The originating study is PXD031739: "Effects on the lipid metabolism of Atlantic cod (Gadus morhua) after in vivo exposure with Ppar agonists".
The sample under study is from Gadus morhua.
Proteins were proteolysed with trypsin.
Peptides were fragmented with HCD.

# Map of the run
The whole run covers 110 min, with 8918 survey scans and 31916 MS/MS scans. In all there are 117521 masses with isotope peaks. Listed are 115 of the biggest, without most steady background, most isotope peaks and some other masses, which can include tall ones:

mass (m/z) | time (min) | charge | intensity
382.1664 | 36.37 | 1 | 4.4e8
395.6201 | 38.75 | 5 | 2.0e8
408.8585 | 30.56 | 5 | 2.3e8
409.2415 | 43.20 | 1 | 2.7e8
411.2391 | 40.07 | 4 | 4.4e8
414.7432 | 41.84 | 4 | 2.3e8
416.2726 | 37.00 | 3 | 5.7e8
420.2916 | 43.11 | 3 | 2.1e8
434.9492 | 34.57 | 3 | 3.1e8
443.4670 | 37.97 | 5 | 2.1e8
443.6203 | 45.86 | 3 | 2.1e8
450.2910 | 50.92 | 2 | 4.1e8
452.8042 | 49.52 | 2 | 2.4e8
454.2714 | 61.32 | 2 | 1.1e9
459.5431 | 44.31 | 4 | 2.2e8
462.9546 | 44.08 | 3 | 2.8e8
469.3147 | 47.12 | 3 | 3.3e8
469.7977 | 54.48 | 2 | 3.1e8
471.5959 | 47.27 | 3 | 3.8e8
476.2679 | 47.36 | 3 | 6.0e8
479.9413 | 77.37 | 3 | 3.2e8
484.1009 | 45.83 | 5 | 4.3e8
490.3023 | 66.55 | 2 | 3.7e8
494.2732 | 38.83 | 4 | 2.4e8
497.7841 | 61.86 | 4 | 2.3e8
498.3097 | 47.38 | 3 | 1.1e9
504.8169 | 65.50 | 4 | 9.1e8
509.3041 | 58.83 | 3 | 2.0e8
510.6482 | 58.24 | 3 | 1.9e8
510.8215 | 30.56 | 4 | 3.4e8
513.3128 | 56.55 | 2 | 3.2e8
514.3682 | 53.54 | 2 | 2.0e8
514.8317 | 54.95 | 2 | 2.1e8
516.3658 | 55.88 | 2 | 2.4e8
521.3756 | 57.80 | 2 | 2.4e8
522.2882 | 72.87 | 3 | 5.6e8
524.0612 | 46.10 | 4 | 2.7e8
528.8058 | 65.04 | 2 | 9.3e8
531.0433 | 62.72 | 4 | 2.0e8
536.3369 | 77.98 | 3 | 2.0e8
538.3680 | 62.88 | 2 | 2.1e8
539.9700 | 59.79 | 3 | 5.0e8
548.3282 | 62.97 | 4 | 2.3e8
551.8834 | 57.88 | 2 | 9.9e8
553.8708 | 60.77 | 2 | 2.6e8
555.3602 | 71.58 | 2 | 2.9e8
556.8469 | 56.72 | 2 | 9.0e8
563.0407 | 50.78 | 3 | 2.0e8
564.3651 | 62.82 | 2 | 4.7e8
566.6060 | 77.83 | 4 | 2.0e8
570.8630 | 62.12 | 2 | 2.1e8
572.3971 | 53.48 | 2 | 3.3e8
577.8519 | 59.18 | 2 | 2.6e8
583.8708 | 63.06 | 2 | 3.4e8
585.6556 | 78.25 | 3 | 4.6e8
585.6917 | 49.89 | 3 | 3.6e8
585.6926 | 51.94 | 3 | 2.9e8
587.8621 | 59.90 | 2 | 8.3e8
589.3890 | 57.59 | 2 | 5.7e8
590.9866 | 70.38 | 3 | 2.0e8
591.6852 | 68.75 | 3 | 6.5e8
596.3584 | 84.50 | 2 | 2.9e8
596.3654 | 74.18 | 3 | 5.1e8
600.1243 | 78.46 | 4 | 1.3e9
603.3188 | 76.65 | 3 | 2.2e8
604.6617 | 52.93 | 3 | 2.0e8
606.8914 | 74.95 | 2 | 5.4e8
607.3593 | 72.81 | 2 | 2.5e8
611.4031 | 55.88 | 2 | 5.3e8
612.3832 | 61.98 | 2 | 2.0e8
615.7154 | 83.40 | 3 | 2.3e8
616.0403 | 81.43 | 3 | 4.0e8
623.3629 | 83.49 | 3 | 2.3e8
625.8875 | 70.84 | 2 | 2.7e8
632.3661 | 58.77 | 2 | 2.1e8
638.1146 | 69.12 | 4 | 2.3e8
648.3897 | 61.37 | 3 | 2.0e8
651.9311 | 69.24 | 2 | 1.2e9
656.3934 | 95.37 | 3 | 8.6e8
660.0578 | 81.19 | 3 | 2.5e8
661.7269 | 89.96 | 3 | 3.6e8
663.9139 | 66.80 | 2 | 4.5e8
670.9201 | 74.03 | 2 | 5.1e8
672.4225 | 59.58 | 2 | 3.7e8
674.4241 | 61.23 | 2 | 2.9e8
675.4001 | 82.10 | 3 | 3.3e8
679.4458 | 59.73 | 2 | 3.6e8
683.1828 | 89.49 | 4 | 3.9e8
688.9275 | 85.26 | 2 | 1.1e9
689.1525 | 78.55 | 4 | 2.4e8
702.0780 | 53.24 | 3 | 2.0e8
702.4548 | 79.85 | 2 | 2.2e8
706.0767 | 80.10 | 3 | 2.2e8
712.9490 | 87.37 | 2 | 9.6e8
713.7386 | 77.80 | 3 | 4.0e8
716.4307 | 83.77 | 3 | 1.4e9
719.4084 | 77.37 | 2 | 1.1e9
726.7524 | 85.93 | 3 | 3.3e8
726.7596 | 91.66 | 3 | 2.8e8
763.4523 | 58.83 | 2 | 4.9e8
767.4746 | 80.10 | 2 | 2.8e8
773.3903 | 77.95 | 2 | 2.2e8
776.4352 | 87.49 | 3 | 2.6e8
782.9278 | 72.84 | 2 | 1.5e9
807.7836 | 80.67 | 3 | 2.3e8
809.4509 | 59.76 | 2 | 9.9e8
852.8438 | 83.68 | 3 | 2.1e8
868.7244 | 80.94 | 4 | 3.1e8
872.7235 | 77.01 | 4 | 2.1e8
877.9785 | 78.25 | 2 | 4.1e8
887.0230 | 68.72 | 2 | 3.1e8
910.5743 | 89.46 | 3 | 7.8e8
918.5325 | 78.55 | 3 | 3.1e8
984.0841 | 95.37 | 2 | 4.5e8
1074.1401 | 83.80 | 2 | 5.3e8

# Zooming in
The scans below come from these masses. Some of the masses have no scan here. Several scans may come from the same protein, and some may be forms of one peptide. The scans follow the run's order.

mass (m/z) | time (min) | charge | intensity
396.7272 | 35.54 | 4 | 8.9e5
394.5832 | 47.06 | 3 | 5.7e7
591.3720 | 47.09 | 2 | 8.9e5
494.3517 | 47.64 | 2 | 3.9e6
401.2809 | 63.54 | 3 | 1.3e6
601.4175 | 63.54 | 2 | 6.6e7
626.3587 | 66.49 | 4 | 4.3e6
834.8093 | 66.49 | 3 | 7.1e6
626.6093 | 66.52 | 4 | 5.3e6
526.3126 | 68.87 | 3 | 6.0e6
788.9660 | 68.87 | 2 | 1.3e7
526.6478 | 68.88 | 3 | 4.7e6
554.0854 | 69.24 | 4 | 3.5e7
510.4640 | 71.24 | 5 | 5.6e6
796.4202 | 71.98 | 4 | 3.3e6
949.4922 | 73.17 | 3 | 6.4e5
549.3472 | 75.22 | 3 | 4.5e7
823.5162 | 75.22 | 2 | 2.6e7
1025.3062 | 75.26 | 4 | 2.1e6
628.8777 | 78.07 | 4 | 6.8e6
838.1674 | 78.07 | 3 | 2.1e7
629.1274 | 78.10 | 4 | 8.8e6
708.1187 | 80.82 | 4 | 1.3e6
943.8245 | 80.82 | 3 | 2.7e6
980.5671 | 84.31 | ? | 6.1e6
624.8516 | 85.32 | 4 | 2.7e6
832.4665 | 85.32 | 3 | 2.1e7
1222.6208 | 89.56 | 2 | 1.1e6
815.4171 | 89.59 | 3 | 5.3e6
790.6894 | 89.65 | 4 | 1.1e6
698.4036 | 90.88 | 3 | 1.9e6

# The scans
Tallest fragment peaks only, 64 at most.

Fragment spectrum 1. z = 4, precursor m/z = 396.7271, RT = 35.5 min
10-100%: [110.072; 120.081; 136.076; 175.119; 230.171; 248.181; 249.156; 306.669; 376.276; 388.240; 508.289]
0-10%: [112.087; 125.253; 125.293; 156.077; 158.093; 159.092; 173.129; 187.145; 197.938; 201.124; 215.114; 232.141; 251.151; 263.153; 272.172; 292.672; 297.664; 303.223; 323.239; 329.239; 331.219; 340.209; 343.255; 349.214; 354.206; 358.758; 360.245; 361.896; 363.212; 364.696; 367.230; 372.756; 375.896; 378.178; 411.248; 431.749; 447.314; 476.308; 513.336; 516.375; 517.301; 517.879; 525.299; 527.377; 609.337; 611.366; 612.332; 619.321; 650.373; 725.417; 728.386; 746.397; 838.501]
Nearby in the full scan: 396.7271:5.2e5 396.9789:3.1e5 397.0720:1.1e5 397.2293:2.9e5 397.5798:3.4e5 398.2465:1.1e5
Annotation: 110.072 immonium H; 230.171 tag ion; 388.240 b2; 175.119 y1; 508.289 y4; 306.669 b4(2+); 136.076 immonium Y; 609.337 y5; 364.696 y6-H2O(2+); 263.153 b3(2+); 331.219 b1; 725.417 b5; 297.664 b4-H2O(2+); 173.129 internal-SL-CO; 612.332 b4; 354.206 b5-H2O(2+); 158.093 y1-NH3; 232.141 y2; 378.178 y3-NH3; 363.212 b5(2+); 838.501 b6; 215.114 y2-NH3; 251.151 internal-LH; 201.124 internal-SL; 728.386 y6-H2O; 525.299 b3; 112.087 immonium R-NH3; 746.397 y6; 303.223 a1; 360.245 a2
Leading candidate: [TMT6plex]-TGHSLLHTLYGR 0.99
Source protein: Succinate dehydrogenase [ubiquinone] flavoprotein subunit, mitochondrial (sdha, A0A8C4Z9Q5)

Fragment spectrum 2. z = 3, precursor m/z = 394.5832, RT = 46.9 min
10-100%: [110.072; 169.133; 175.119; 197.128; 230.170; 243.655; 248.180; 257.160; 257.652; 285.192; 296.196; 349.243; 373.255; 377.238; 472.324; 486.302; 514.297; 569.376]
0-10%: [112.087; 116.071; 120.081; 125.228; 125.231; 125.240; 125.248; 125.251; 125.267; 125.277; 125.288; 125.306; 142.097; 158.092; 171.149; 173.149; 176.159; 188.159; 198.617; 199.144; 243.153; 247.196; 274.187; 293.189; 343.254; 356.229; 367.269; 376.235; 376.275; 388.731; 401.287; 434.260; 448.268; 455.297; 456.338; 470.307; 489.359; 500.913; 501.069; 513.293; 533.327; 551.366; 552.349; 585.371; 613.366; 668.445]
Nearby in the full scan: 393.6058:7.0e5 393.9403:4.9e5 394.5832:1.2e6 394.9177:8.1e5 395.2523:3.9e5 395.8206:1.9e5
Annotation: 514.297 b2; 569.376 y5; 377.238 b1; 373.255 y3; 486.302 a2; 472.324 y4; 110.072 immonium H; 230.170 tag ion; 175.119 y1; 169.133 internal-VP-CO; 197.128 internal-VP; 349.243 a1; 296.196 internal-VPV; 257.160 y2-NH3; 257.652 b2(2+); 285.192 y5(2+); 199.144 internal-VV; 171.149 internal-VV-CO; 274.187 y2; 613.366 b3; 120.081 immonium F; 356.229 y3-NH3; 585.371 a3; 158.092 y1-NH3; 552.349 y5-NH3; 668.445 y6; 455.297 y4-NH3; 112.087 immonium R-NH3
Leading candidate: [TMT6plex]-FHVPVVVR 0.99
Source protein: Dolichyl-diphosphooligosaccharide--protein glycosyltransferase subunit 2 (rpn2, A0A8C5AM27)

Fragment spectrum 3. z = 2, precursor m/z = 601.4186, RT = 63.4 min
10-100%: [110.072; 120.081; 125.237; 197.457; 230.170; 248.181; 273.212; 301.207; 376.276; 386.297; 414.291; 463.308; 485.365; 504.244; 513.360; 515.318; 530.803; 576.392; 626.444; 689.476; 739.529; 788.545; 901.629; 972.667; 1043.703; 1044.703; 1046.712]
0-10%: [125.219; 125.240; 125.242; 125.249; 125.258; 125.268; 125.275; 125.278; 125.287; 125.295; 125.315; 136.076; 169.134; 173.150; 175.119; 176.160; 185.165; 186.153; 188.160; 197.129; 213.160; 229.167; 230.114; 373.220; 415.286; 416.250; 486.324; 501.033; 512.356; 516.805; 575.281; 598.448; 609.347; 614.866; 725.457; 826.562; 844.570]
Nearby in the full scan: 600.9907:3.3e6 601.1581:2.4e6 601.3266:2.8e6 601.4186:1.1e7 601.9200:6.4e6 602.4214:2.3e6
Annotation: 230.170 tag ion; 513.360 b3; 414.291 b2; 301.207 b1; 576.392 y3; 689.476 y4; 626.444 b4; 463.308 y2; 788.545 y5; 376.276 y1; 739.529 b5; 273.212 a1; 901.629 y6; 386.297 a2; 485.365 a3; 826.562 b6; 598.448 a4; 213.160 internal-LV; 185.165 internal-LV-CO
Leading candidate: [TMT6plex]-ALVILSK[TMT6plex] 0.99
Source protein: protein deglycase (park7, A0ABZ3NPX0)

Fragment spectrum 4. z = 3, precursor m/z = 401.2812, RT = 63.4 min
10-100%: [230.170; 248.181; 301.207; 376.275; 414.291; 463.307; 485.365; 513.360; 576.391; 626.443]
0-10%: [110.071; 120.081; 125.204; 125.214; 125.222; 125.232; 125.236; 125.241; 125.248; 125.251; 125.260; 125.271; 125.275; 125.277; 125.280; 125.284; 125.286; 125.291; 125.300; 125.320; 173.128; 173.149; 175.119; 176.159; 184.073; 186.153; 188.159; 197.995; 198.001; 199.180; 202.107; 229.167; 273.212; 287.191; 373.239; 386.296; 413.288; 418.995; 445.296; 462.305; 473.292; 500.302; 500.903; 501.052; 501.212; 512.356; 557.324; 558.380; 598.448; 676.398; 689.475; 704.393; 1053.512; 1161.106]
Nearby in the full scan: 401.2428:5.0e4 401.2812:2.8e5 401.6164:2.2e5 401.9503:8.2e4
Same neutral mass as scan 3, in a different charge state and at about the same time. The peaks in common include that scan's b1, b2, b3, b4, y1, y2, y3 and y4.
Annotation: 513.360 b3; 463.307 y2; 414.291 b2; 576.391 y3; 230.170 tag ion; 376.275 y1; 626.443 b4; 301.207 b1; 485.365 a3; 386.296 a2; 558.380 y3-H2O; 598.448 a4; 273.212 a1; 445.296 y2-H2O; 689.475 y4
Leading candidate: [TMT6plex]-ALVILSK[TMT6plex] 0.99
Source protein: protein deglycase (park7, A0ABZ3NPX0)

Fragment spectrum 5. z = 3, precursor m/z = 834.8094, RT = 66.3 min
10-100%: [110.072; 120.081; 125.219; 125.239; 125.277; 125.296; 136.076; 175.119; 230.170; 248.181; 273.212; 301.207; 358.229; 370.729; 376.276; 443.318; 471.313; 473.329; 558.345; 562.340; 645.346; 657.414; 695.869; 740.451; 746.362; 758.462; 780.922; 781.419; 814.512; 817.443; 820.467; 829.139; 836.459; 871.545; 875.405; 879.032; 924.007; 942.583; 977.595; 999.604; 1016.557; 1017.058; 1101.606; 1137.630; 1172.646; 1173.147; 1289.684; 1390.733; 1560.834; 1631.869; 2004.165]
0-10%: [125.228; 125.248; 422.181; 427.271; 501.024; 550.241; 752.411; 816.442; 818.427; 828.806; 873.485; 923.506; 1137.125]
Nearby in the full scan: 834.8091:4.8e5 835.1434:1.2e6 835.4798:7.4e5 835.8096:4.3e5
Annotation: 230.170 tag ion; 746.362 y6; 758.462 b6; 558.345 b4; 471.313 b3; 657.414 b5; 358.229 b2; 829.139 prec-NH3(3+); 879.032 b14(2+); 999.604 b9; 301.207 b1; 1017.058 y17(2+) M+1; 942.583 b8; 175.119 y1; 1560.834 y12; 443.318 a3; 740.451 b6-H2O; 273.212 a1; 871.545 b7; 1390.733 y10; 645.346 y9(2+); 924.007 y15(2+) M+1; 1101.606 y19(2+); 1289.684 y9; 875.405 y7; 695.869 y10(2+); 1631.869 y13; 814.512 b13(2+); 781.419 y12(2+) M+1; 1016.557 y17(2+); 780.922 y12(2+); 816.442 y13(2+); 828.806 prec-H2O(3+); 923.506 y15(2+); 422.181 y3; 550.241 y4; 752.411 y11(2+)
Leading candidate: [TMT6plex]-AGISVTLAGLTGK[TMT6plex]EPVQC[Carbamidomethyl]SR 0.99
Source protein: protein deglycase (park7, A0ABZ3NPX0)

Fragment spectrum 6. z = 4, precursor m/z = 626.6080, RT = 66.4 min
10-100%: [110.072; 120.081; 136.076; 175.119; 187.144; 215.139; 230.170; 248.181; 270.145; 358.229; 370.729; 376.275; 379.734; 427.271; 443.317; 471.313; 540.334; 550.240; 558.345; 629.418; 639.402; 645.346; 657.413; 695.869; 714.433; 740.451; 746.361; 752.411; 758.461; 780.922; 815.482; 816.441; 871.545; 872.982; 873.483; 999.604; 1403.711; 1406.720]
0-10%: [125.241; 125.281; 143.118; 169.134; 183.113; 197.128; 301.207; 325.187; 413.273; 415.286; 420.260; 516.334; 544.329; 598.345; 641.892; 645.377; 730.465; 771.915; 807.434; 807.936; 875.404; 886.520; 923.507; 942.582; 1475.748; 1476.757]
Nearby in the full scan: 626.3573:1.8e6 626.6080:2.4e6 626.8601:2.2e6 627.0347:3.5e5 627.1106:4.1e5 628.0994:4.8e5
Annotation: 558.345 b4; 780.922 y12(2+); 740.451 b6-H2O; 758.461 b6; 816.441 y13(2+); 746.361 y6; 657.413 b5; 695.869 y10(2+); 645.346 y9(2+); 230.170 tag ion; 471.313 b3; 540.334 b4-H2O; 752.411 y11(2+); 187.144 internal-TL-CO; 873.483 y14(2+) M+1; 999.604 b9; 629.418 a5; 358.229 b2; 175.119 y1; 872.982 y14(2+); 443.317 a3; 550.240 y4; 639.402 b5-H2O; 871.545 b7; 215.139 internal-TL; 645.377 internal-TGK[TMT6plex]E; 516.334 internal-TGK[TMT6plex]; 875.404 y7; 169.134 internal-PV-CO; 544.329 internal-GK[TMT6plex]E; 923.507 y15(2+); 771.915 y12-H2O(2+); 301.207 b1; 197.128 internal-PV; 415.286 internal-GK[TMT6plex]; 807.936 y13-H2O(2+) M+1; 325.187 internal-PVQ; 730.465 a6; 807.434 y13-H2O(2+); 942.582 b8
Leading candidate: [TMT6plex]-AGISVTLAGLTGK[TMT6plex]EPVQC[Carbamidomethyl]SR at M+1 0.99
Source protein: protein deglycase (park7, A0ABZ3NPX0)

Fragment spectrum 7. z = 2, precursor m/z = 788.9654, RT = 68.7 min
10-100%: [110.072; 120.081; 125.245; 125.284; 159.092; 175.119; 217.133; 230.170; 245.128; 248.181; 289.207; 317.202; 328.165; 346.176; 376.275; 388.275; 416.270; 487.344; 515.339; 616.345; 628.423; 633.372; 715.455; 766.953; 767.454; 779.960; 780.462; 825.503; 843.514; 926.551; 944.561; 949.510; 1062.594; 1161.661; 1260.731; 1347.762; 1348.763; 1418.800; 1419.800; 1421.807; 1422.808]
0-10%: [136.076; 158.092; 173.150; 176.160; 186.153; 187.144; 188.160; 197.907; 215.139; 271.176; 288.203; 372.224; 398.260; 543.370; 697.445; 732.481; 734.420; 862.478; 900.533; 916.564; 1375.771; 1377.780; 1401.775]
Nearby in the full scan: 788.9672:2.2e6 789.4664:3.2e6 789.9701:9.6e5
Annotation: 230.170 tag ion; 515.339 b3; 317.202 b1; 416.270 b2; 175.119 y1; 628.423 b4; 949.510 y8; 1062.594 y9; 944.561 b7; 1161.661 y10; 633.372 y5; 843.514 b6; 388.275 a2; 715.455 b5; 616.345 y5-NH3; 1260.731 y11; 346.176 internal-TPF; 289.207 a1; 120.081 immonium F; 487.344 a3; 780.462 prec-H2O(2+) M+1; 779.960 prec-H2O(2+); 328.165 internal-TPF-H2O; 825.503 b6-H2O; 245.128 internal-PF; 217.133 internal-PF-CO; 926.551 b7-H2O; 288.203 y2; 734.420 y6; 158.092 y1-NH3; 697.445 b5-H2O; 215.139 internal-TL; 862.478 y7; 372.224 y3-NH3; 916.564 a7; 398.260 b2-H2O; 271.176 y2-NH3; 187.144 internal-TL-CO
Leading candidate: [TMT6plex]-SVVLSQTPFTLR 0.99
Source protein: Dolichyl-diphosphooligosaccharide--protein glycosyltransferase subunit 2 (rpn2, A0A8C5AM27)

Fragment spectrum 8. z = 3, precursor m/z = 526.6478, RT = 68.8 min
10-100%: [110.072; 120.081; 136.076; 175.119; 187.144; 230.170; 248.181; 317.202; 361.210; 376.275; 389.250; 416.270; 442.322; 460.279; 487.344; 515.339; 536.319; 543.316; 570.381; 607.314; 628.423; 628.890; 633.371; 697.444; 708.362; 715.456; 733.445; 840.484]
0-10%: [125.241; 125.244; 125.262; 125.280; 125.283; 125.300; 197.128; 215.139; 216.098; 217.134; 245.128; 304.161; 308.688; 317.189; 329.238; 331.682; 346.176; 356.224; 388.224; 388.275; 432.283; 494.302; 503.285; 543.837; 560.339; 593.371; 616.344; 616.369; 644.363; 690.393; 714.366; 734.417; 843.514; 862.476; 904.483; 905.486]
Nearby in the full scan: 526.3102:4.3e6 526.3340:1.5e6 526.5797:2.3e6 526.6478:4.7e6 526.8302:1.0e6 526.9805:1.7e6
Annotation: 515.339 b3; 120.081 immonium F; 633.371 y5; 416.270 b2; 628.423 b4; 230.170 tag ion; 175.119 y1; 317.202 b1; 536.319 y4; 697.444 b5-H2O; 715.456 b5; 487.344 a3; 389.250 y3; 187.144 internal-TL-CO; 388.275 a2; 734.417 y6; 217.134 internal-PF-CO; 317.189 y5(2+); 843.514 b6; 216.098 internal-SQ; 245.128 internal-PF; 346.176 internal-TPF; 197.128 internal-TL-H2O; 616.344 y5-NH3; 862.476 y7; 215.139 internal-TL
Leading candidate: [TMT6plex]-SVVLSQTPFTLR at M+1 0.99
Source protein: Dolichyl-diphosphooligosaccharide--protein glycosyltransferase subunit 2 (rpn2, A0A8C5AM27)

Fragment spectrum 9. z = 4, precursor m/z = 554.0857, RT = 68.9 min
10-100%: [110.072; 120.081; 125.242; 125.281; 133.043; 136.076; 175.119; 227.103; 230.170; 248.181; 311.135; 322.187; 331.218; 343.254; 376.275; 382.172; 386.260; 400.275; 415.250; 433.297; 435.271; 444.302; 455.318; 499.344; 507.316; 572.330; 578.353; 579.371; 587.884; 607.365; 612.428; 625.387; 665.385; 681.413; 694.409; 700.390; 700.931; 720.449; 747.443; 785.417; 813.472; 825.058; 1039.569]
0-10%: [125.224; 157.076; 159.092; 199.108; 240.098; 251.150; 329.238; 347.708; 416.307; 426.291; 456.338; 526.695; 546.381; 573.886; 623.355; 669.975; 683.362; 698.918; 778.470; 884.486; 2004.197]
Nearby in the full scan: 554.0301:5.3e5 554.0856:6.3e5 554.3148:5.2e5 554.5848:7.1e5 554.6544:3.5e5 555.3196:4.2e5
Annotation: 230.170 tag ion; 607.365 b3; 444.302 b2; 110.072 immonium H; 136.076 immonium Y; 747.443 y10(2+); 1039.569 y8; 587.884 b6(2+); 120.081 immonium F; 572.330 y4; 700.931 b8(2+); 175.119 y1; 720.449 b4; 700.390 y5; 455.318 internal-PK[TMT6plex]; 435.271 y3; 331.218 b1; 681.413 internal-PK[TMT6plex]PE; 227.103 internal-PE; 579.371 a3; 813.472 y6; 322.187 y2; 251.150 internal-HL; 683.362 y5-NH3; 199.108 internal-PE-CO; 698.918 y9(2+); 416.307 a2; 426.291 b2-H2O
Leading candidate: [TMT6plex]-TLYIPK[TMT6plex]PEIQHLFR 0.99
Source protein: Dolichyl-diphosphooligosaccharide--protein glycosyltransferase subunit 2 (rpn2, A0A8C5AM27)

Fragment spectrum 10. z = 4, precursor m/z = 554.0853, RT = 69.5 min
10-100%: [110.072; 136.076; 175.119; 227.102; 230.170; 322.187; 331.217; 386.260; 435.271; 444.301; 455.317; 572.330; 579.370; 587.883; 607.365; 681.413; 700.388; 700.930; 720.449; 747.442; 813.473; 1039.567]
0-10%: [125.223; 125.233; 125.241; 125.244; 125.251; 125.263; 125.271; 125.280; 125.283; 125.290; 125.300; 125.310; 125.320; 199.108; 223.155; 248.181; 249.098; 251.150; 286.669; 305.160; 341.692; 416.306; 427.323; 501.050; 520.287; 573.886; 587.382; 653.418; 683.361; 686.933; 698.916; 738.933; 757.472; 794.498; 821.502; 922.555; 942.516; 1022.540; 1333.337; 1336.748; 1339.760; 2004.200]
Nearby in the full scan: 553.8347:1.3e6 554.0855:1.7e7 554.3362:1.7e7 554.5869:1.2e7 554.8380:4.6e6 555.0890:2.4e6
The same precursor as scan 9. The peaks in common include that scan's y2, y3, y4, y5, y6, y8, y9(2+) and y10(2+).
Annotation: 607.365 b3; 444.301 b2; 747.442 y10(2+); 587.883 b6(2+); 572.330 y4; 230.170 tag ion; 136.076 immonium Y; 1039.567 y8; 455.317 internal-PK[TMT6plex]; 720.449 b4; 700.930 b8(2+); 435.271 y3; 700.388 y5; 579.370 a3; 110.072 immonium H; 227.102 internal-PE; 331.217 b1; 681.413 internal-PK[TMT6plex]PE; 813.473 y6; 175.119 y1; 322.187 y2; 286.669 y4(2+); 416.306 a2; 683.361 y5-NH3; 698.916 y9(2+); 942.516 y7; 199.108 internal-PE-CO; 520.287 y8(2+); 251.150 internal-HL; 738.933 y10-NH3(2+); 794.498 internal-PK[TMT6plex]PEI; 427.323 internal-PK[TMT6plex]-CO; 223.155 internal-HL-CO; 757.472 b9(2+); 821.502 b10(2+); 305.160 y2-NH3; 1022.540 y8-NH3; 922.555 internal-PK[TMT6plex]PEIQ
Leading candidate: [TMT6plex]-TLYIPK[TMT6plex]PEIQHLFR 0.99
Source protein: Dolichyl-diphosphooligosaccharide--protein glycosyltransferase subunit 2 (rpn2, A0A8C5AM27)

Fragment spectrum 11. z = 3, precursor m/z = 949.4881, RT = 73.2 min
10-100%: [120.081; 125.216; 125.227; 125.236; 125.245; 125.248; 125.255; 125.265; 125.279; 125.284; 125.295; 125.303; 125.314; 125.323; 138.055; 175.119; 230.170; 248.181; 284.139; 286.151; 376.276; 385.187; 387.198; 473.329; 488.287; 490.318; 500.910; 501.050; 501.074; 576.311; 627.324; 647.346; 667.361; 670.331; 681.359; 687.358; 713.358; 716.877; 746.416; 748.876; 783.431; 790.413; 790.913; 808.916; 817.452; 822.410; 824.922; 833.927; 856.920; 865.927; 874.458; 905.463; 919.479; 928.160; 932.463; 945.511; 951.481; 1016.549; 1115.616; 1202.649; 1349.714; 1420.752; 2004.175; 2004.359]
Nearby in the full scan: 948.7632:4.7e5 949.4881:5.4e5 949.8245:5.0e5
Annotation: 1016.549 y11; 945.511 y10; 488.287 b4(2+); 1202.649 y13; 175.119 y1; 748.876 b9(2+); 230.170 tag ion; 713.358 b8(2+); 120.081 immonium F; 856.920 b11-H2O(2+); 647.346 y6; 1349.714 y14; 817.452 y8; 1115.616 y12; 865.927 b11(2+); 822.410 b10(2+); 746.416 y7; 1420.752 y15; 576.311 y5
Leading candidate: [TMT6plex]-K[TMT6plex]SWDSM[Oxidation]SEAFSVAGAAVALSSNR at M+1 0.99
Source protein: Dolichyl-diphosphooligosaccharide--protein glycosyltransferase subunit 2 (rpn2, A0A8C5AM27)

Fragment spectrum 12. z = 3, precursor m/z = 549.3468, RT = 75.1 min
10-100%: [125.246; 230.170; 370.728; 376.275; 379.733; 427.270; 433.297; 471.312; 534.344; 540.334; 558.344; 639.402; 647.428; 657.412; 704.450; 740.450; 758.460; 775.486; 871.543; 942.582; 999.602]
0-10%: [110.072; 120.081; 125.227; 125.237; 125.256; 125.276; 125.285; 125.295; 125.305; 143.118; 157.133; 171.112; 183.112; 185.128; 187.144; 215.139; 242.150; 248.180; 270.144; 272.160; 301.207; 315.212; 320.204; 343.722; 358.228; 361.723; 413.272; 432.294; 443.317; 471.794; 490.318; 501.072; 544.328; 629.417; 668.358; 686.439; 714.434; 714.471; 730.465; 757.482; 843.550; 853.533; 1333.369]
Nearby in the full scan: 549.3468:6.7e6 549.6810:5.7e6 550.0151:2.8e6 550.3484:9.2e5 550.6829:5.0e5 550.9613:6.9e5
Relative to scan 5, the neutral mass is about 856.39 Da lighter. Recurring here: that scan's b2, b3, b4, b5, b6, b7, b8 and b9. Shifted by that mass: that scan's y9 to 433.297 (y2 here), y10 to 534.344 (y3 here), y12 to 704.450 (y5 here), y13 to 775.486 (y6 here).
Annotation: 433.297 y2; 534.344 y3; 758.460 b6; 740.450 b6-H2O; 558.344 b4; 704.450 y5; 657.412 b5; 471.312 b3; 999.602 b9; 230.170 tag ion; 376.275 y1; 379.733 y6-NH3(2+); 540.334 b4-H2O; 775.486 y6; 647.428 y4; 871.543 b7; 942.582 b8; 639.402 b5-H2O; 686.439 y5-H2O; 629.417 y4-H2O; 215.139 internal-TL; 143.118 internal-GI-CO; 187.144 internal-TL-CO; 443.317 a3; 853.533 b7-H2O; 358.228 b2; 730.465 a6; 242.150 internal-LAG; 757.482 y6-H2O; 343.722 y5-H2O(2+); 301.207 b1; 843.550 a7; 272.160 internal-GLT; 185.128 internal-LA; 315.212 y4-H2O(2+); 171.112 internal-GI; 157.133 internal-LA-CO
Leading candidate: [TMT6plex]-AGISVTLAGLTGK[TMT6plex] 0.99
Source protein: protein deglycase (park7, A0ABZ3NPX0)

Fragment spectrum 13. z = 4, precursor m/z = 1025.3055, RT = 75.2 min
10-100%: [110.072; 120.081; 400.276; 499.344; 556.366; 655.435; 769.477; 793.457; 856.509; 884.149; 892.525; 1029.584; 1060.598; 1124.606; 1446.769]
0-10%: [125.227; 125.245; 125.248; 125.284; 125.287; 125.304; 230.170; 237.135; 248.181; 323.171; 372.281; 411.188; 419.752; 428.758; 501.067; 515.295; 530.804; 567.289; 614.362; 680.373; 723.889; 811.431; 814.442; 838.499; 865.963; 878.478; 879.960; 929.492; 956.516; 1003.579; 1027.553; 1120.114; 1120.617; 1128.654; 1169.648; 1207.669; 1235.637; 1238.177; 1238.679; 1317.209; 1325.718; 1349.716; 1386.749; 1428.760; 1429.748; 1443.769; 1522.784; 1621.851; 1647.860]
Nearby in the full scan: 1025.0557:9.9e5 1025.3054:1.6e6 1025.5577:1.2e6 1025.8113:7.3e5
Annotation: none made
Leading candidate: no confident match

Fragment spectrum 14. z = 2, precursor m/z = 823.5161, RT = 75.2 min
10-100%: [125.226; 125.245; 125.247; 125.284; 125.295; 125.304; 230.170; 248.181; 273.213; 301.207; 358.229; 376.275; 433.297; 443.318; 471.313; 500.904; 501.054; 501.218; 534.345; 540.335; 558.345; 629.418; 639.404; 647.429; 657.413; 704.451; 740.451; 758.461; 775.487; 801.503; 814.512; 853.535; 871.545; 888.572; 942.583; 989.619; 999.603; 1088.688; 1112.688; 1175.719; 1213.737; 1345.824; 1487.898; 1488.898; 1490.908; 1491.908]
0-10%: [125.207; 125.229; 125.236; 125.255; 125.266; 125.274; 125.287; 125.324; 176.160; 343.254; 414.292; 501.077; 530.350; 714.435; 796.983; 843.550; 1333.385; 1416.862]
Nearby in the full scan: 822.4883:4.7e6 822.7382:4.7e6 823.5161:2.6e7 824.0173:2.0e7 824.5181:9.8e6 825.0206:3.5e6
The same neutral mass as scan 12, in a different charge state and at about the same time. The peaks in common include that scan's b8, b9, y1, y2, y3, y4, y5 and y6.
Annotation: 230.170 tag ion; 558.345 b4; 704.451 y5; 775.487 y6; 471.313 b3; 758.461 b6; 534.345 y3; 989.619 y8; 358.229 b2; 443.318 a3; 433.297 y2; 942.583 b8; 871.545 b7; 657.413 b5; 888.572 y7; 1175.719 y10; 999.603 b9; 376.275 y1; 301.207 b1; 629.418 y4-H2O; 814.512 prec-H2O(2+); 1112.688 b10; 1088.688 y9; 647.429 y4; 273.213 a1; 1345.824 y12; 853.535 b7-H2O; 740.451 b6-H2O; 540.335 b4-H2O; 639.404 b5-H2O; 1213.737 b11; 530.350 a4; 843.550 a7
Leading candidate: [TMT6plex]-AGISVTLAGLTGK[TMT6plex] 0.99
Source protein: protein deglycase (park7, A0ABZ3NPX0)

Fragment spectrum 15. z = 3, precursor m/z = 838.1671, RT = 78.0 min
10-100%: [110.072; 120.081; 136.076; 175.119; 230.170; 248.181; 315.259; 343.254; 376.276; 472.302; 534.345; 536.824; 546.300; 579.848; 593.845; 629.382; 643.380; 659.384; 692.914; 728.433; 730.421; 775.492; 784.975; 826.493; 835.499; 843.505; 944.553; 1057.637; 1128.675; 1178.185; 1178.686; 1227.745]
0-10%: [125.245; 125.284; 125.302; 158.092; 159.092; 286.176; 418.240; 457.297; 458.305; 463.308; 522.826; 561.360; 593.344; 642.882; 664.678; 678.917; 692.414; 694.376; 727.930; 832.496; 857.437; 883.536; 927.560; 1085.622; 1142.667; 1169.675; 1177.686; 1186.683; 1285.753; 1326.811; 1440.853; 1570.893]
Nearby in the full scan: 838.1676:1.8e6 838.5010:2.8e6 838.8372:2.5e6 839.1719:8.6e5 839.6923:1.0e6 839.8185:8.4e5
Annotation: 593.845 b6(2+); 643.380 b7(2+); 728.433 b9(2+); 692.914 b8(2+); 1128.675 y11; 230.170 tag ion; 944.553 y9; 1227.745 y12; 730.421 y7; 1057.637 y10; 843.505 y8; 536.824 b5(2+); 175.119 y1; 784.975 b10(2+); 343.254 b1; 659.384 y6; 835.499 b11(2+); 472.302 b4(2+); 546.300 y5; 315.259 a1; 1440.853 y14; 832.496 prec-NH3(3+); 1085.622 y18(2+); 1186.683 b6; 1326.811 y13; 927.560 b13(2+); 418.240 y4; 457.297 b2; 286.176 internal-AIT; 1285.753 b7; 158.092 y1-NH3
Leading candidate: [TMT6plex]-INK[TMT6plex]EENVVAITLALQTAAR 0.99
Source protein: Dolichyl-diphosphooligosaccharide--protein glycosyltransferase subunit 2 (rpn2, A0A8C5AM27)

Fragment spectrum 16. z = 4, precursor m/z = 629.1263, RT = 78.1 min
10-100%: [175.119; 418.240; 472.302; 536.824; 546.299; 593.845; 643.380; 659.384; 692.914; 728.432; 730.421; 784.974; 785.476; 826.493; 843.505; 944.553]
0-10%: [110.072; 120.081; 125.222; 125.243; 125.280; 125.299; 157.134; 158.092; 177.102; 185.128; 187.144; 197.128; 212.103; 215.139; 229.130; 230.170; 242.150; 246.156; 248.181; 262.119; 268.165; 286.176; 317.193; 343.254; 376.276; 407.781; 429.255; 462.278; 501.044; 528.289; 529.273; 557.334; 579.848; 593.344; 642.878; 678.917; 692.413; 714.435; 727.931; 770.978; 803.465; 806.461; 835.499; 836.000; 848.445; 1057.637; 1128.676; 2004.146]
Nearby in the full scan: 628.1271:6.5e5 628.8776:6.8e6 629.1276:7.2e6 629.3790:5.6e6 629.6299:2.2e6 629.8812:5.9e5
Annotation: 593.845 b6(2+); 643.380 b7(2+); 728.432 b9(2+); 692.914 b8(2+); 730.421 y7; 659.384 y6; 546.299 y5; 944.553 y9; 536.824 b5(2+); 843.505 y8; 418.240 y4; 175.119 y1; 785.476 b10(2+) M+1; 784.974 b10(2+); 472.302 b4(2+); 157.134 internal-AI-CO; 230.170 tag ion; 268.165 internal-AIT-H2O; 836.000 b11(2+) M+1; 317.193 y3; 215.139 internal-IT; 187.144 internal-IT-CO; 1128.676 y11; 529.273 y5-NH3; 286.176 internal-AIT; 835.499 b11(2+); 197.128 internal-IT-H2O; 407.781 b3(2+); 246.156 y2; 528.289 y5-H2O; 185.128 internal-AI; 1057.637 y10; 229.130 y2-NH3; 242.150 internal-LQ; 343.254 b1; 158.092 y1-NH3
Leading candidate: [TMT6plex]-INK[TMT6plex]EENVVAITLALQTAAR at M+1 0.99
Source protein: Dolichyl-diphosphooligosaccharide--protein glycosyltransferase subunit 2 (rpn2, A0A8C5AM27)

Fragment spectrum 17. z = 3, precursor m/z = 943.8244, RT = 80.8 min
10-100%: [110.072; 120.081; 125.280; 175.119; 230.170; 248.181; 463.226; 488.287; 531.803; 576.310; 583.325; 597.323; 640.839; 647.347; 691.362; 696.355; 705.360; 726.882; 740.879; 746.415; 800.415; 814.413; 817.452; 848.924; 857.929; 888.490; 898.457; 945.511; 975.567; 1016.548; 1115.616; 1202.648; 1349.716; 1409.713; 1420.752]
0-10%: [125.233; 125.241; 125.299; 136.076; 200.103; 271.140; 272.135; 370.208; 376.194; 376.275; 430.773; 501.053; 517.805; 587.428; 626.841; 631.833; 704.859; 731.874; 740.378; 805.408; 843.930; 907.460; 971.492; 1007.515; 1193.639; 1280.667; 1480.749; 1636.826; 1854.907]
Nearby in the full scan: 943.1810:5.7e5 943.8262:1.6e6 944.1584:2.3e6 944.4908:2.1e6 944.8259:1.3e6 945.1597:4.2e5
Annotation: 740.879 b9(2+); 705.360 b8(2+); 1016.548 y11; 945.511 y10; 488.287 b4(2+); 848.924 b11-H2O(2+); 1202.648 y13; 814.413 b10(2+); 857.929 b11(2+); 640.839 b7(2+); 647.347 y6; 817.452 y8; 1115.616 y12; 1349.716 y14; 230.170 tag ion; 746.415 y7; 120.081 immonium F; 531.803 b5(2+); 597.323 b6(2+); 696.355 b8-H2O(2+); 888.490 y9; 898.457 b12-H2O(2+); 576.310 y5; 175.119 y1; 975.567 b4; 1420.752 y15; 463.226 y4; 1409.713 b8; 1480.749 b9; 631.833 b7-H2O(2+); 587.428 b1; 1193.639 b6; 971.492 b14(2+); 731.874 b9-H2O(2+); 1854.907 y19; 907.460 b12(2+); 1636.826 y17; 200.103 internal-AGA; 1280.667 b7; 272.135 y2-NH3; 271.140 internal-AGAA; 430.773 b3(2+); 376.194 y3; 805.408 b10-H2O(2+)
Leading candidate: [TMT6plex]-K[TMT6plex]SWDSMSEAFSVAGAAVALSSNR 0.99
Source protein: Dolichyl-diphosphooligosaccharide--protein glycosyltransferase subunit 2 (rpn2, A0A8C5AM27)

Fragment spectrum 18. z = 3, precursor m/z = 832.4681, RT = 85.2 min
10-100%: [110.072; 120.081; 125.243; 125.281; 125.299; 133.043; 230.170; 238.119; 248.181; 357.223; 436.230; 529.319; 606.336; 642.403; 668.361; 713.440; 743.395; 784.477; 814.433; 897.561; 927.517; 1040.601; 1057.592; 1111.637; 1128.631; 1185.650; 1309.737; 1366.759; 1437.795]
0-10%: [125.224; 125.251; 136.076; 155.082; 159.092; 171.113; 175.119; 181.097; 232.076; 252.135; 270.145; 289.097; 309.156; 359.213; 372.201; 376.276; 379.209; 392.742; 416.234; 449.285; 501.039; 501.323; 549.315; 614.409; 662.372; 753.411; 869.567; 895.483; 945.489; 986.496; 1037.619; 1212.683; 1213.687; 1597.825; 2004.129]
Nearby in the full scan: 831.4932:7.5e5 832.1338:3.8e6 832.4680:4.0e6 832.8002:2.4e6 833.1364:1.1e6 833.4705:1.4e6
Annotation: 784.477 b6; 713.440 b5; 642.403 b4; 897.561 b7; 814.433 y8; 606.336 y6; 927.517 y9; 743.395 y7; 529.319 b3; 230.170 tag ion; 1366.759 y14; 1309.737 y13; 1057.592 b8; 1040.601 y10; 110.072 immonium H; 120.081 immonium F; 1185.650 b10; 1111.637 y11; 133.043 immonium C(cam); 1437.795 y15; 1128.631 b9; 436.230 y4; 289.097 internal-C[Carbamidomethyl]AG; 1597.825 y16; 501.323 a3; 372.201 y7(2+); 155.082 internal-GP; 171.113 internal-GL; 359.213 b1; 1213.687 y12 M+1; 175.119 y1; 549.315 y5; 416.234 b2; 252.135 internal-PTA-H2O; 1212.683 y12; 869.567 a7; 232.076 internal-C[Carbamidomethyl]A; 270.145 internal-PTA; 614.409 a4; 379.209 y3
Leading candidate: [TMT6plex]-EGLIAAIC[Carbamidomethyl]AGPTALLAHGIGFGR at M+1 0.99
Source protein: protein deglycase (park7, A0ABZ3NPX0)

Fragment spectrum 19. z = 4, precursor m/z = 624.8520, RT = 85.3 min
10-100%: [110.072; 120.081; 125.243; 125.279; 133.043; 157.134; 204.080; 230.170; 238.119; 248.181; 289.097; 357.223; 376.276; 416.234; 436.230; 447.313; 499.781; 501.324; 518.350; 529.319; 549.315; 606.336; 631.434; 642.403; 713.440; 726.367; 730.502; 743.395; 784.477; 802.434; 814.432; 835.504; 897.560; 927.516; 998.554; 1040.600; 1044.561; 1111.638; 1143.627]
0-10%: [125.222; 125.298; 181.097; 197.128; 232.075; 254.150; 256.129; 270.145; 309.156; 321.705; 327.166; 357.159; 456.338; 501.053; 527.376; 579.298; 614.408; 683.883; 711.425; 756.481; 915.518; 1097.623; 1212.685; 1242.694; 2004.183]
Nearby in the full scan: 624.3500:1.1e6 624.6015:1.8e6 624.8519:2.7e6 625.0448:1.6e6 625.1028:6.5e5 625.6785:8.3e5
Annotation: 713.440 b5; 642.403 b4; 784.477 b6; 529.319 b3; 814.432 y8; 743.395 y7; 927.516 y9; 606.336 y6; 230.170 tag ion; 133.043 immonium C(cam); 1040.600 y10; 120.081 immonium F; 416.234 b2; 549.315 y5; 897.560 b7; 501.324 a3; 436.230 y4; 204.080 internal-C[Carbamidomethyl]A-CO; 1111.638 y11; 238.119 internal-GPT-H2O; 110.072 immonium H; 289.097 internal-C[Carbamidomethyl]AG; 726.367 y7-NH3; 232.075 internal-C[Carbamidomethyl]A; 683.883 y14(2+); 270.145 internal-PTA; 614.408 a4; 1212.685 y12; 756.481 a6; 327.166 internal-AGPT; 256.129 internal-GPT
Leading candidate: [TMT6plex]-EGLIAAIC[Carbamidomethyl]AGPTALLAHGIGFGR at M+2 0.99
Source protein: protein deglycase (park7, A0ABZ3NPX0)

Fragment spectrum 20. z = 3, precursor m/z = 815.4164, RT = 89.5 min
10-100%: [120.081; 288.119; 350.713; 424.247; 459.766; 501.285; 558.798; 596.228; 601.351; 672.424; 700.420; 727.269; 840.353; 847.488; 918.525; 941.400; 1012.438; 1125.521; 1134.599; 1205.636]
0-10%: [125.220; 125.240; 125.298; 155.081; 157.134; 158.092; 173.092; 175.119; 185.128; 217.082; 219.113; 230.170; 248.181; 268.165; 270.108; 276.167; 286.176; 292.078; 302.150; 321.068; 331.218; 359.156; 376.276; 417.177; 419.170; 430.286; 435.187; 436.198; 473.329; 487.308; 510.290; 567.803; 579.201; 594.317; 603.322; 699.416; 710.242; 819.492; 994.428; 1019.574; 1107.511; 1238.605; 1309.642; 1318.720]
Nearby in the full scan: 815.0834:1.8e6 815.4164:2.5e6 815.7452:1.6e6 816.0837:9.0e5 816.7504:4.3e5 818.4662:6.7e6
Annotation: 700.420 b5; 120.081 immonium F; 601.351 b4; 847.488 b6; 1012.438 y8; 727.269 y5; 941.400 y7; 1125.521 y9; 1205.636 b10; 918.525 b7; 840.353 y6; 596.228 y4; 1134.599 b9; 288.119 internal-ATD; 672.424 a5; 175.119 y1; 270.108 internal-ATD-H2O; 230.170 tag ion; 435.187 internal-FATD; 1238.605 y10; 217.082 internal-TD; 436.198 y3; 579.201 y4-NH3; 430.286 b2; 268.165 internal-LAT-H2O; 219.113 internal-FA; 419.170 y3-NH3; 359.156 internal-ATDA; 1107.511 y9-H2O; 994.428 y8-H2O; 487.308 b3; 1318.720 b11; 331.218 b1; 276.167 y2; 173.092 internal-AT; 286.176 internal-LAT; 1019.574 b8; 185.128 internal-AI; 321.068 internal-C[Carbamidomethyl]C[Carbamidomethyl]; 155.081 internal-AT-H2O; 158.092 y1-NH3; 710.242 y5-NH3; 1309.642 y11; 292.078 internal-MC[Carbamidomethyl]; 157.134 internal-AI-CO; 819.492 a6
Leading candidate: [TMT6plex]-TVGNVFATDAILATLMC[Carbamidomethyl]C[Carbamidomethyl]TR at M+1 0.99
Source protein: Eukaryotic translation initiation factor 3 subunit D (eif3d, A0A8C5B3T9)

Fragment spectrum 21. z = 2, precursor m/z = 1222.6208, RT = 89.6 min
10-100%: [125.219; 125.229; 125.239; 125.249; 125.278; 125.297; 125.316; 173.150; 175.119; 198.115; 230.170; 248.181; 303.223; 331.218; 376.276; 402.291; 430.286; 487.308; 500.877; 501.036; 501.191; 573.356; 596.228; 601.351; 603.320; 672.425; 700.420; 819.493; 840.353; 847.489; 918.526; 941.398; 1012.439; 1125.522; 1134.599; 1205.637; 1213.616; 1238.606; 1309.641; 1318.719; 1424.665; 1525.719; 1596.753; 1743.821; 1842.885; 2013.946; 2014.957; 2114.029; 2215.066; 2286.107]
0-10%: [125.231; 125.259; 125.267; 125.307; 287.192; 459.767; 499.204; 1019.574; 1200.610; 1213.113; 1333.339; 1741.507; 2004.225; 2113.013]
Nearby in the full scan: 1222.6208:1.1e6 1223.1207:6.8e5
Annotation: 601.351 b4; 230.170 tag ion; 1309.641 y11; 331.218 b1; 700.420 b5; 847.489 b6; 1743.821 y15; 430.286 b2; 672.425 a5; 1134.599 b9; 487.308 b3; 1596.753 y14; 2014.957 y18 M+1; 918.526 b7; 573.356 a4; 402.291 a2; 1205.637 b10; 1525.719 y13; 175.119 y1; 1012.439 y8; 303.223 a1; 1125.522 y9; 596.228 y4; 2013.946 y18; 1213.616 prec-NH3(2+); 2114.029 y19 M+1; 1318.719 b11; 1424.665 y12; 819.493 a6; 1238.606 y10; 1842.885 y16; 941.398 y7; 840.353 y6; 1213.113 prec-H2O(2+); 1019.574 b8; 2113.013 y19
Leading candidate: [TMT6plex]-TVGNVFATDAILATLMC[Carbamidomethyl]C[Carbamidomethyl]TR at M+1 0.99
Source protein: Eukaryotic translation initiation factor 3 subunit D (eif3d, A0A8C5B3T9)

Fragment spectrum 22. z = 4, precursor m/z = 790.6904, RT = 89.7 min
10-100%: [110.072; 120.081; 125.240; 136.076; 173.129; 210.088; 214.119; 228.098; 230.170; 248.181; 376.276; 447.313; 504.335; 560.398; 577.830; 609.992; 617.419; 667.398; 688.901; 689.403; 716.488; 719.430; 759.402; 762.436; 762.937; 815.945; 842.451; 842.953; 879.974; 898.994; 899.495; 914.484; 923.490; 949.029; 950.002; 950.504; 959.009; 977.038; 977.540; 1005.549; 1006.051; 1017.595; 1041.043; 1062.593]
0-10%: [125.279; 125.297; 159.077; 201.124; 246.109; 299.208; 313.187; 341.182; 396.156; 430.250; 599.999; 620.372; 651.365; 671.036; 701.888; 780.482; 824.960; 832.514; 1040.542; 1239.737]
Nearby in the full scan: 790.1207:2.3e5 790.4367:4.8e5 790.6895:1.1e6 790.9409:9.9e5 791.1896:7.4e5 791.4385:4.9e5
Annotation: 617.419 y4; 136.076 immonium Y; 376.276 y1; 759.402 b11(2+); 447.313 y2; 230.170 tag ion; 950.504 b15-NH3(2+); 716.488 y5; 914.484 b14-H2O(2+); 950.002 b15-H2O(2+); 815.945 b12(2+); 879.974 b13(2+); 173.129 internal-SI-CO; 560.398 y3; 959.009 b15(2+); 1017.595 b7; 923.490 b14(2+); 719.430 b4; 577.830 b8(2+); 1041.043 b16(2+) M+1; 110.072 immonium H; 120.081 immonium F; 1040.542 b16(2+); 159.077 internal-SA; 701.888 b10(2+); 201.124 internal-SI; 832.514 b5; 651.365 b9(2+)
Leading candidate: [TMT6plex]-LQTFLGQHFTDLQSAYYSIVGLAK[TMT6plex] at M+1 0.99
Source protein: Dolichyl-diphosphooligosaccharide--protein glycosyltransferase subunit 2 (rpn2, A0A8C5AM27)

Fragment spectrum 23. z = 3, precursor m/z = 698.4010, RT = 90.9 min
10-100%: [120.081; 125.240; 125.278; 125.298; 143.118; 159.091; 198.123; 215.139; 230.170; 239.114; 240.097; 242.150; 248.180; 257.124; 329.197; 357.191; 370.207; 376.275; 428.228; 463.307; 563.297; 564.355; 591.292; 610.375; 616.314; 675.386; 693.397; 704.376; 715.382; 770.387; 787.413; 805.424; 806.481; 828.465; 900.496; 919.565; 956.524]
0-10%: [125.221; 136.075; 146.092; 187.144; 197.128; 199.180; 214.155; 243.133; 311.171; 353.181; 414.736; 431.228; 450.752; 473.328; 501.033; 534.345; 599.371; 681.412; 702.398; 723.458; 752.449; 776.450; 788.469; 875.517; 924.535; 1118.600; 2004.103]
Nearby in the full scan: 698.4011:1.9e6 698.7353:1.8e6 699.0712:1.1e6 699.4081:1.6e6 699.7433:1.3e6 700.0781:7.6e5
Annotation: 463.307 y2; 376.275 y1; 230.170 tag ion; 715.382 b4; 610.375 y3; 956.524 b6; 828.465 b5; 616.314 b3; 120.081 immonium F; 723.458 y4
Leading candidate: [TMT6plex]-EEQVIQLVN[Deamidated]SIFSK[TMT6plex] 0.60 / [TMT6plex]-EEQVIQLVNSIFSK[TMT6plex] at M+1 0.25
The extra dalton could be deamidation or an isotope peak.
Source protein: Dolichyl-diphosphooligosaccharide--protein glycosyltransferase subunit 2 (rpn2, A0A8C5AM27)

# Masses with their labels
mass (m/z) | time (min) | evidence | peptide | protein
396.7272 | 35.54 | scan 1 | [TMT6plex]-TGHSLLHTLYGR | sdha
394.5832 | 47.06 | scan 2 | [TMT6plex]-FHVPVVVR | rpn2
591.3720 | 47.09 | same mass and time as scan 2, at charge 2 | [TMT6plex]-FHVPVVVR | rpn2
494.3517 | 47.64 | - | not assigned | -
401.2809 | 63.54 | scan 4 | [TMT6plex]-ALVILSK[TMT6plex] | park7
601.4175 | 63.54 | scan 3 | [TMT6plex]-ALVILSK[TMT6plex] | park7
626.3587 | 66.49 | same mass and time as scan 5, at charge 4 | [TMT6plex]-AGISVTLAGLTGK[TMT6plex]EPVQC[Carbamidomethyl]SR | park7
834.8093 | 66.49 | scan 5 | [TMT6plex]-AGISVTLAGLTGK[TMT6plex]EPVQC[Carbamidomethyl]SR | park7
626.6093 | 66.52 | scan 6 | [TMT6plex]-AGISVTLAGLTGK[TMT6plex]EPVQC[Carbamidomethyl]SR at M+1 | park7
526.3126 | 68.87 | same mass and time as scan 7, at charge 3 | [TMT6plex]-SVVLSQTPFTLR | rpn2
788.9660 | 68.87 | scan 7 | [TMT6plex]-SVVLSQTPFTLR | rpn2
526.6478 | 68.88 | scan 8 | [TMT6plex]-SVVLSQTPFTLR at M+1 | rpn2
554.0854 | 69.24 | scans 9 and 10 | [TMT6plex]-TLYIPK[TMT6plex]PEIQHLFR | rpn2
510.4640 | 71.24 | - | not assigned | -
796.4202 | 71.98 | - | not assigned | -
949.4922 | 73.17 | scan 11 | [TMT6plex]-K[TMT6plex]SWDSM[Oxidation]SEAFSVAGAAVALSSNR at M+1 | rpn2
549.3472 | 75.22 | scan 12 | [TMT6plex]-AGISVTLAGLTGK[TMT6plex] | park7
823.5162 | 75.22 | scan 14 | [TMT6plex]-AGISVTLAGLTGK[TMT6plex] | park7
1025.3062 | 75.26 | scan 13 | not assigned | -
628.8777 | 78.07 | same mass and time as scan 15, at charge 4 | [TMT6plex]-INK[TMT6plex]EENVVAITLALQTAAR | rpn2
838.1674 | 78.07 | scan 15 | [TMT6plex]-INK[TMT6plex]EENVVAITLALQTAAR | rpn2
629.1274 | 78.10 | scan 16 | [TMT6plex]-INK[TMT6plex]EENVVAITLALQTAAR at M+1 | rpn2
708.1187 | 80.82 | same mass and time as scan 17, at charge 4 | [TMT6plex]-K[TMT6plex]SWDSMSEAFSVAGAAVALSSNR | rpn2
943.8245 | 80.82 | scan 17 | [TMT6plex]-K[TMT6plex]SWDSMSEAFSVAGAAVALSSNR | rpn2
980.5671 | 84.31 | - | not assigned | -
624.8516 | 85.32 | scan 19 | [TMT6plex]-EGLIAAIC[Carbamidomethyl]AGPTALLAHGIGFGR at M+2 | park7
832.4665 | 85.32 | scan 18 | [TMT6plex]-EGLIAAIC[Carbamidomethyl]AGPTALLAHGIGFGR at M+1 | park7
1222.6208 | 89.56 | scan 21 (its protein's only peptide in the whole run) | [TMT6plex]-TVGNVFATDAILATLMC[Carbamidomethyl]C[Carbamidomethyl]TR at M+1 | eif3d (rests on one peptide)
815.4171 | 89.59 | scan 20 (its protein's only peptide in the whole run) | [TMT6plex]-TVGNVFATDAILATLMC[Carbamidomethyl]C[Carbamidomethyl]TR at M+1 | eif3d (rests on one peptide)
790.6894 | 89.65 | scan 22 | [TMT6plex]-LQTFLGQHFTDLQSAYYSIVGLAK[TMT6plex] at M+1 | rpn2
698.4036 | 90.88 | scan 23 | [TMT6plex]-EEQVIQLVN[Deamidated]SIFSK[TMT6plex] (uncertain) | rpn2

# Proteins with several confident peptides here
- Scans 2, 7, 8, 9, 10, 11, 15, 16, 17, 22 and 23: 7 peptides of Dolichyl-diphosphooligosaccharide--protein glycosyltransferase subunit 2 (rpn2, A0A8C5AM27). These scans cover residues 70-93, 185-203, 263-307, 350-361 and 551-564 of its 677 residues.
- Scans 3, 4, 5, 6, 12, 14, 18 and 19: 4 peptides of protein deglycase (park7, A0ABZ3NPX0). These scans cover residues 6-12, 29-48 and 99-121 of its 189 residues.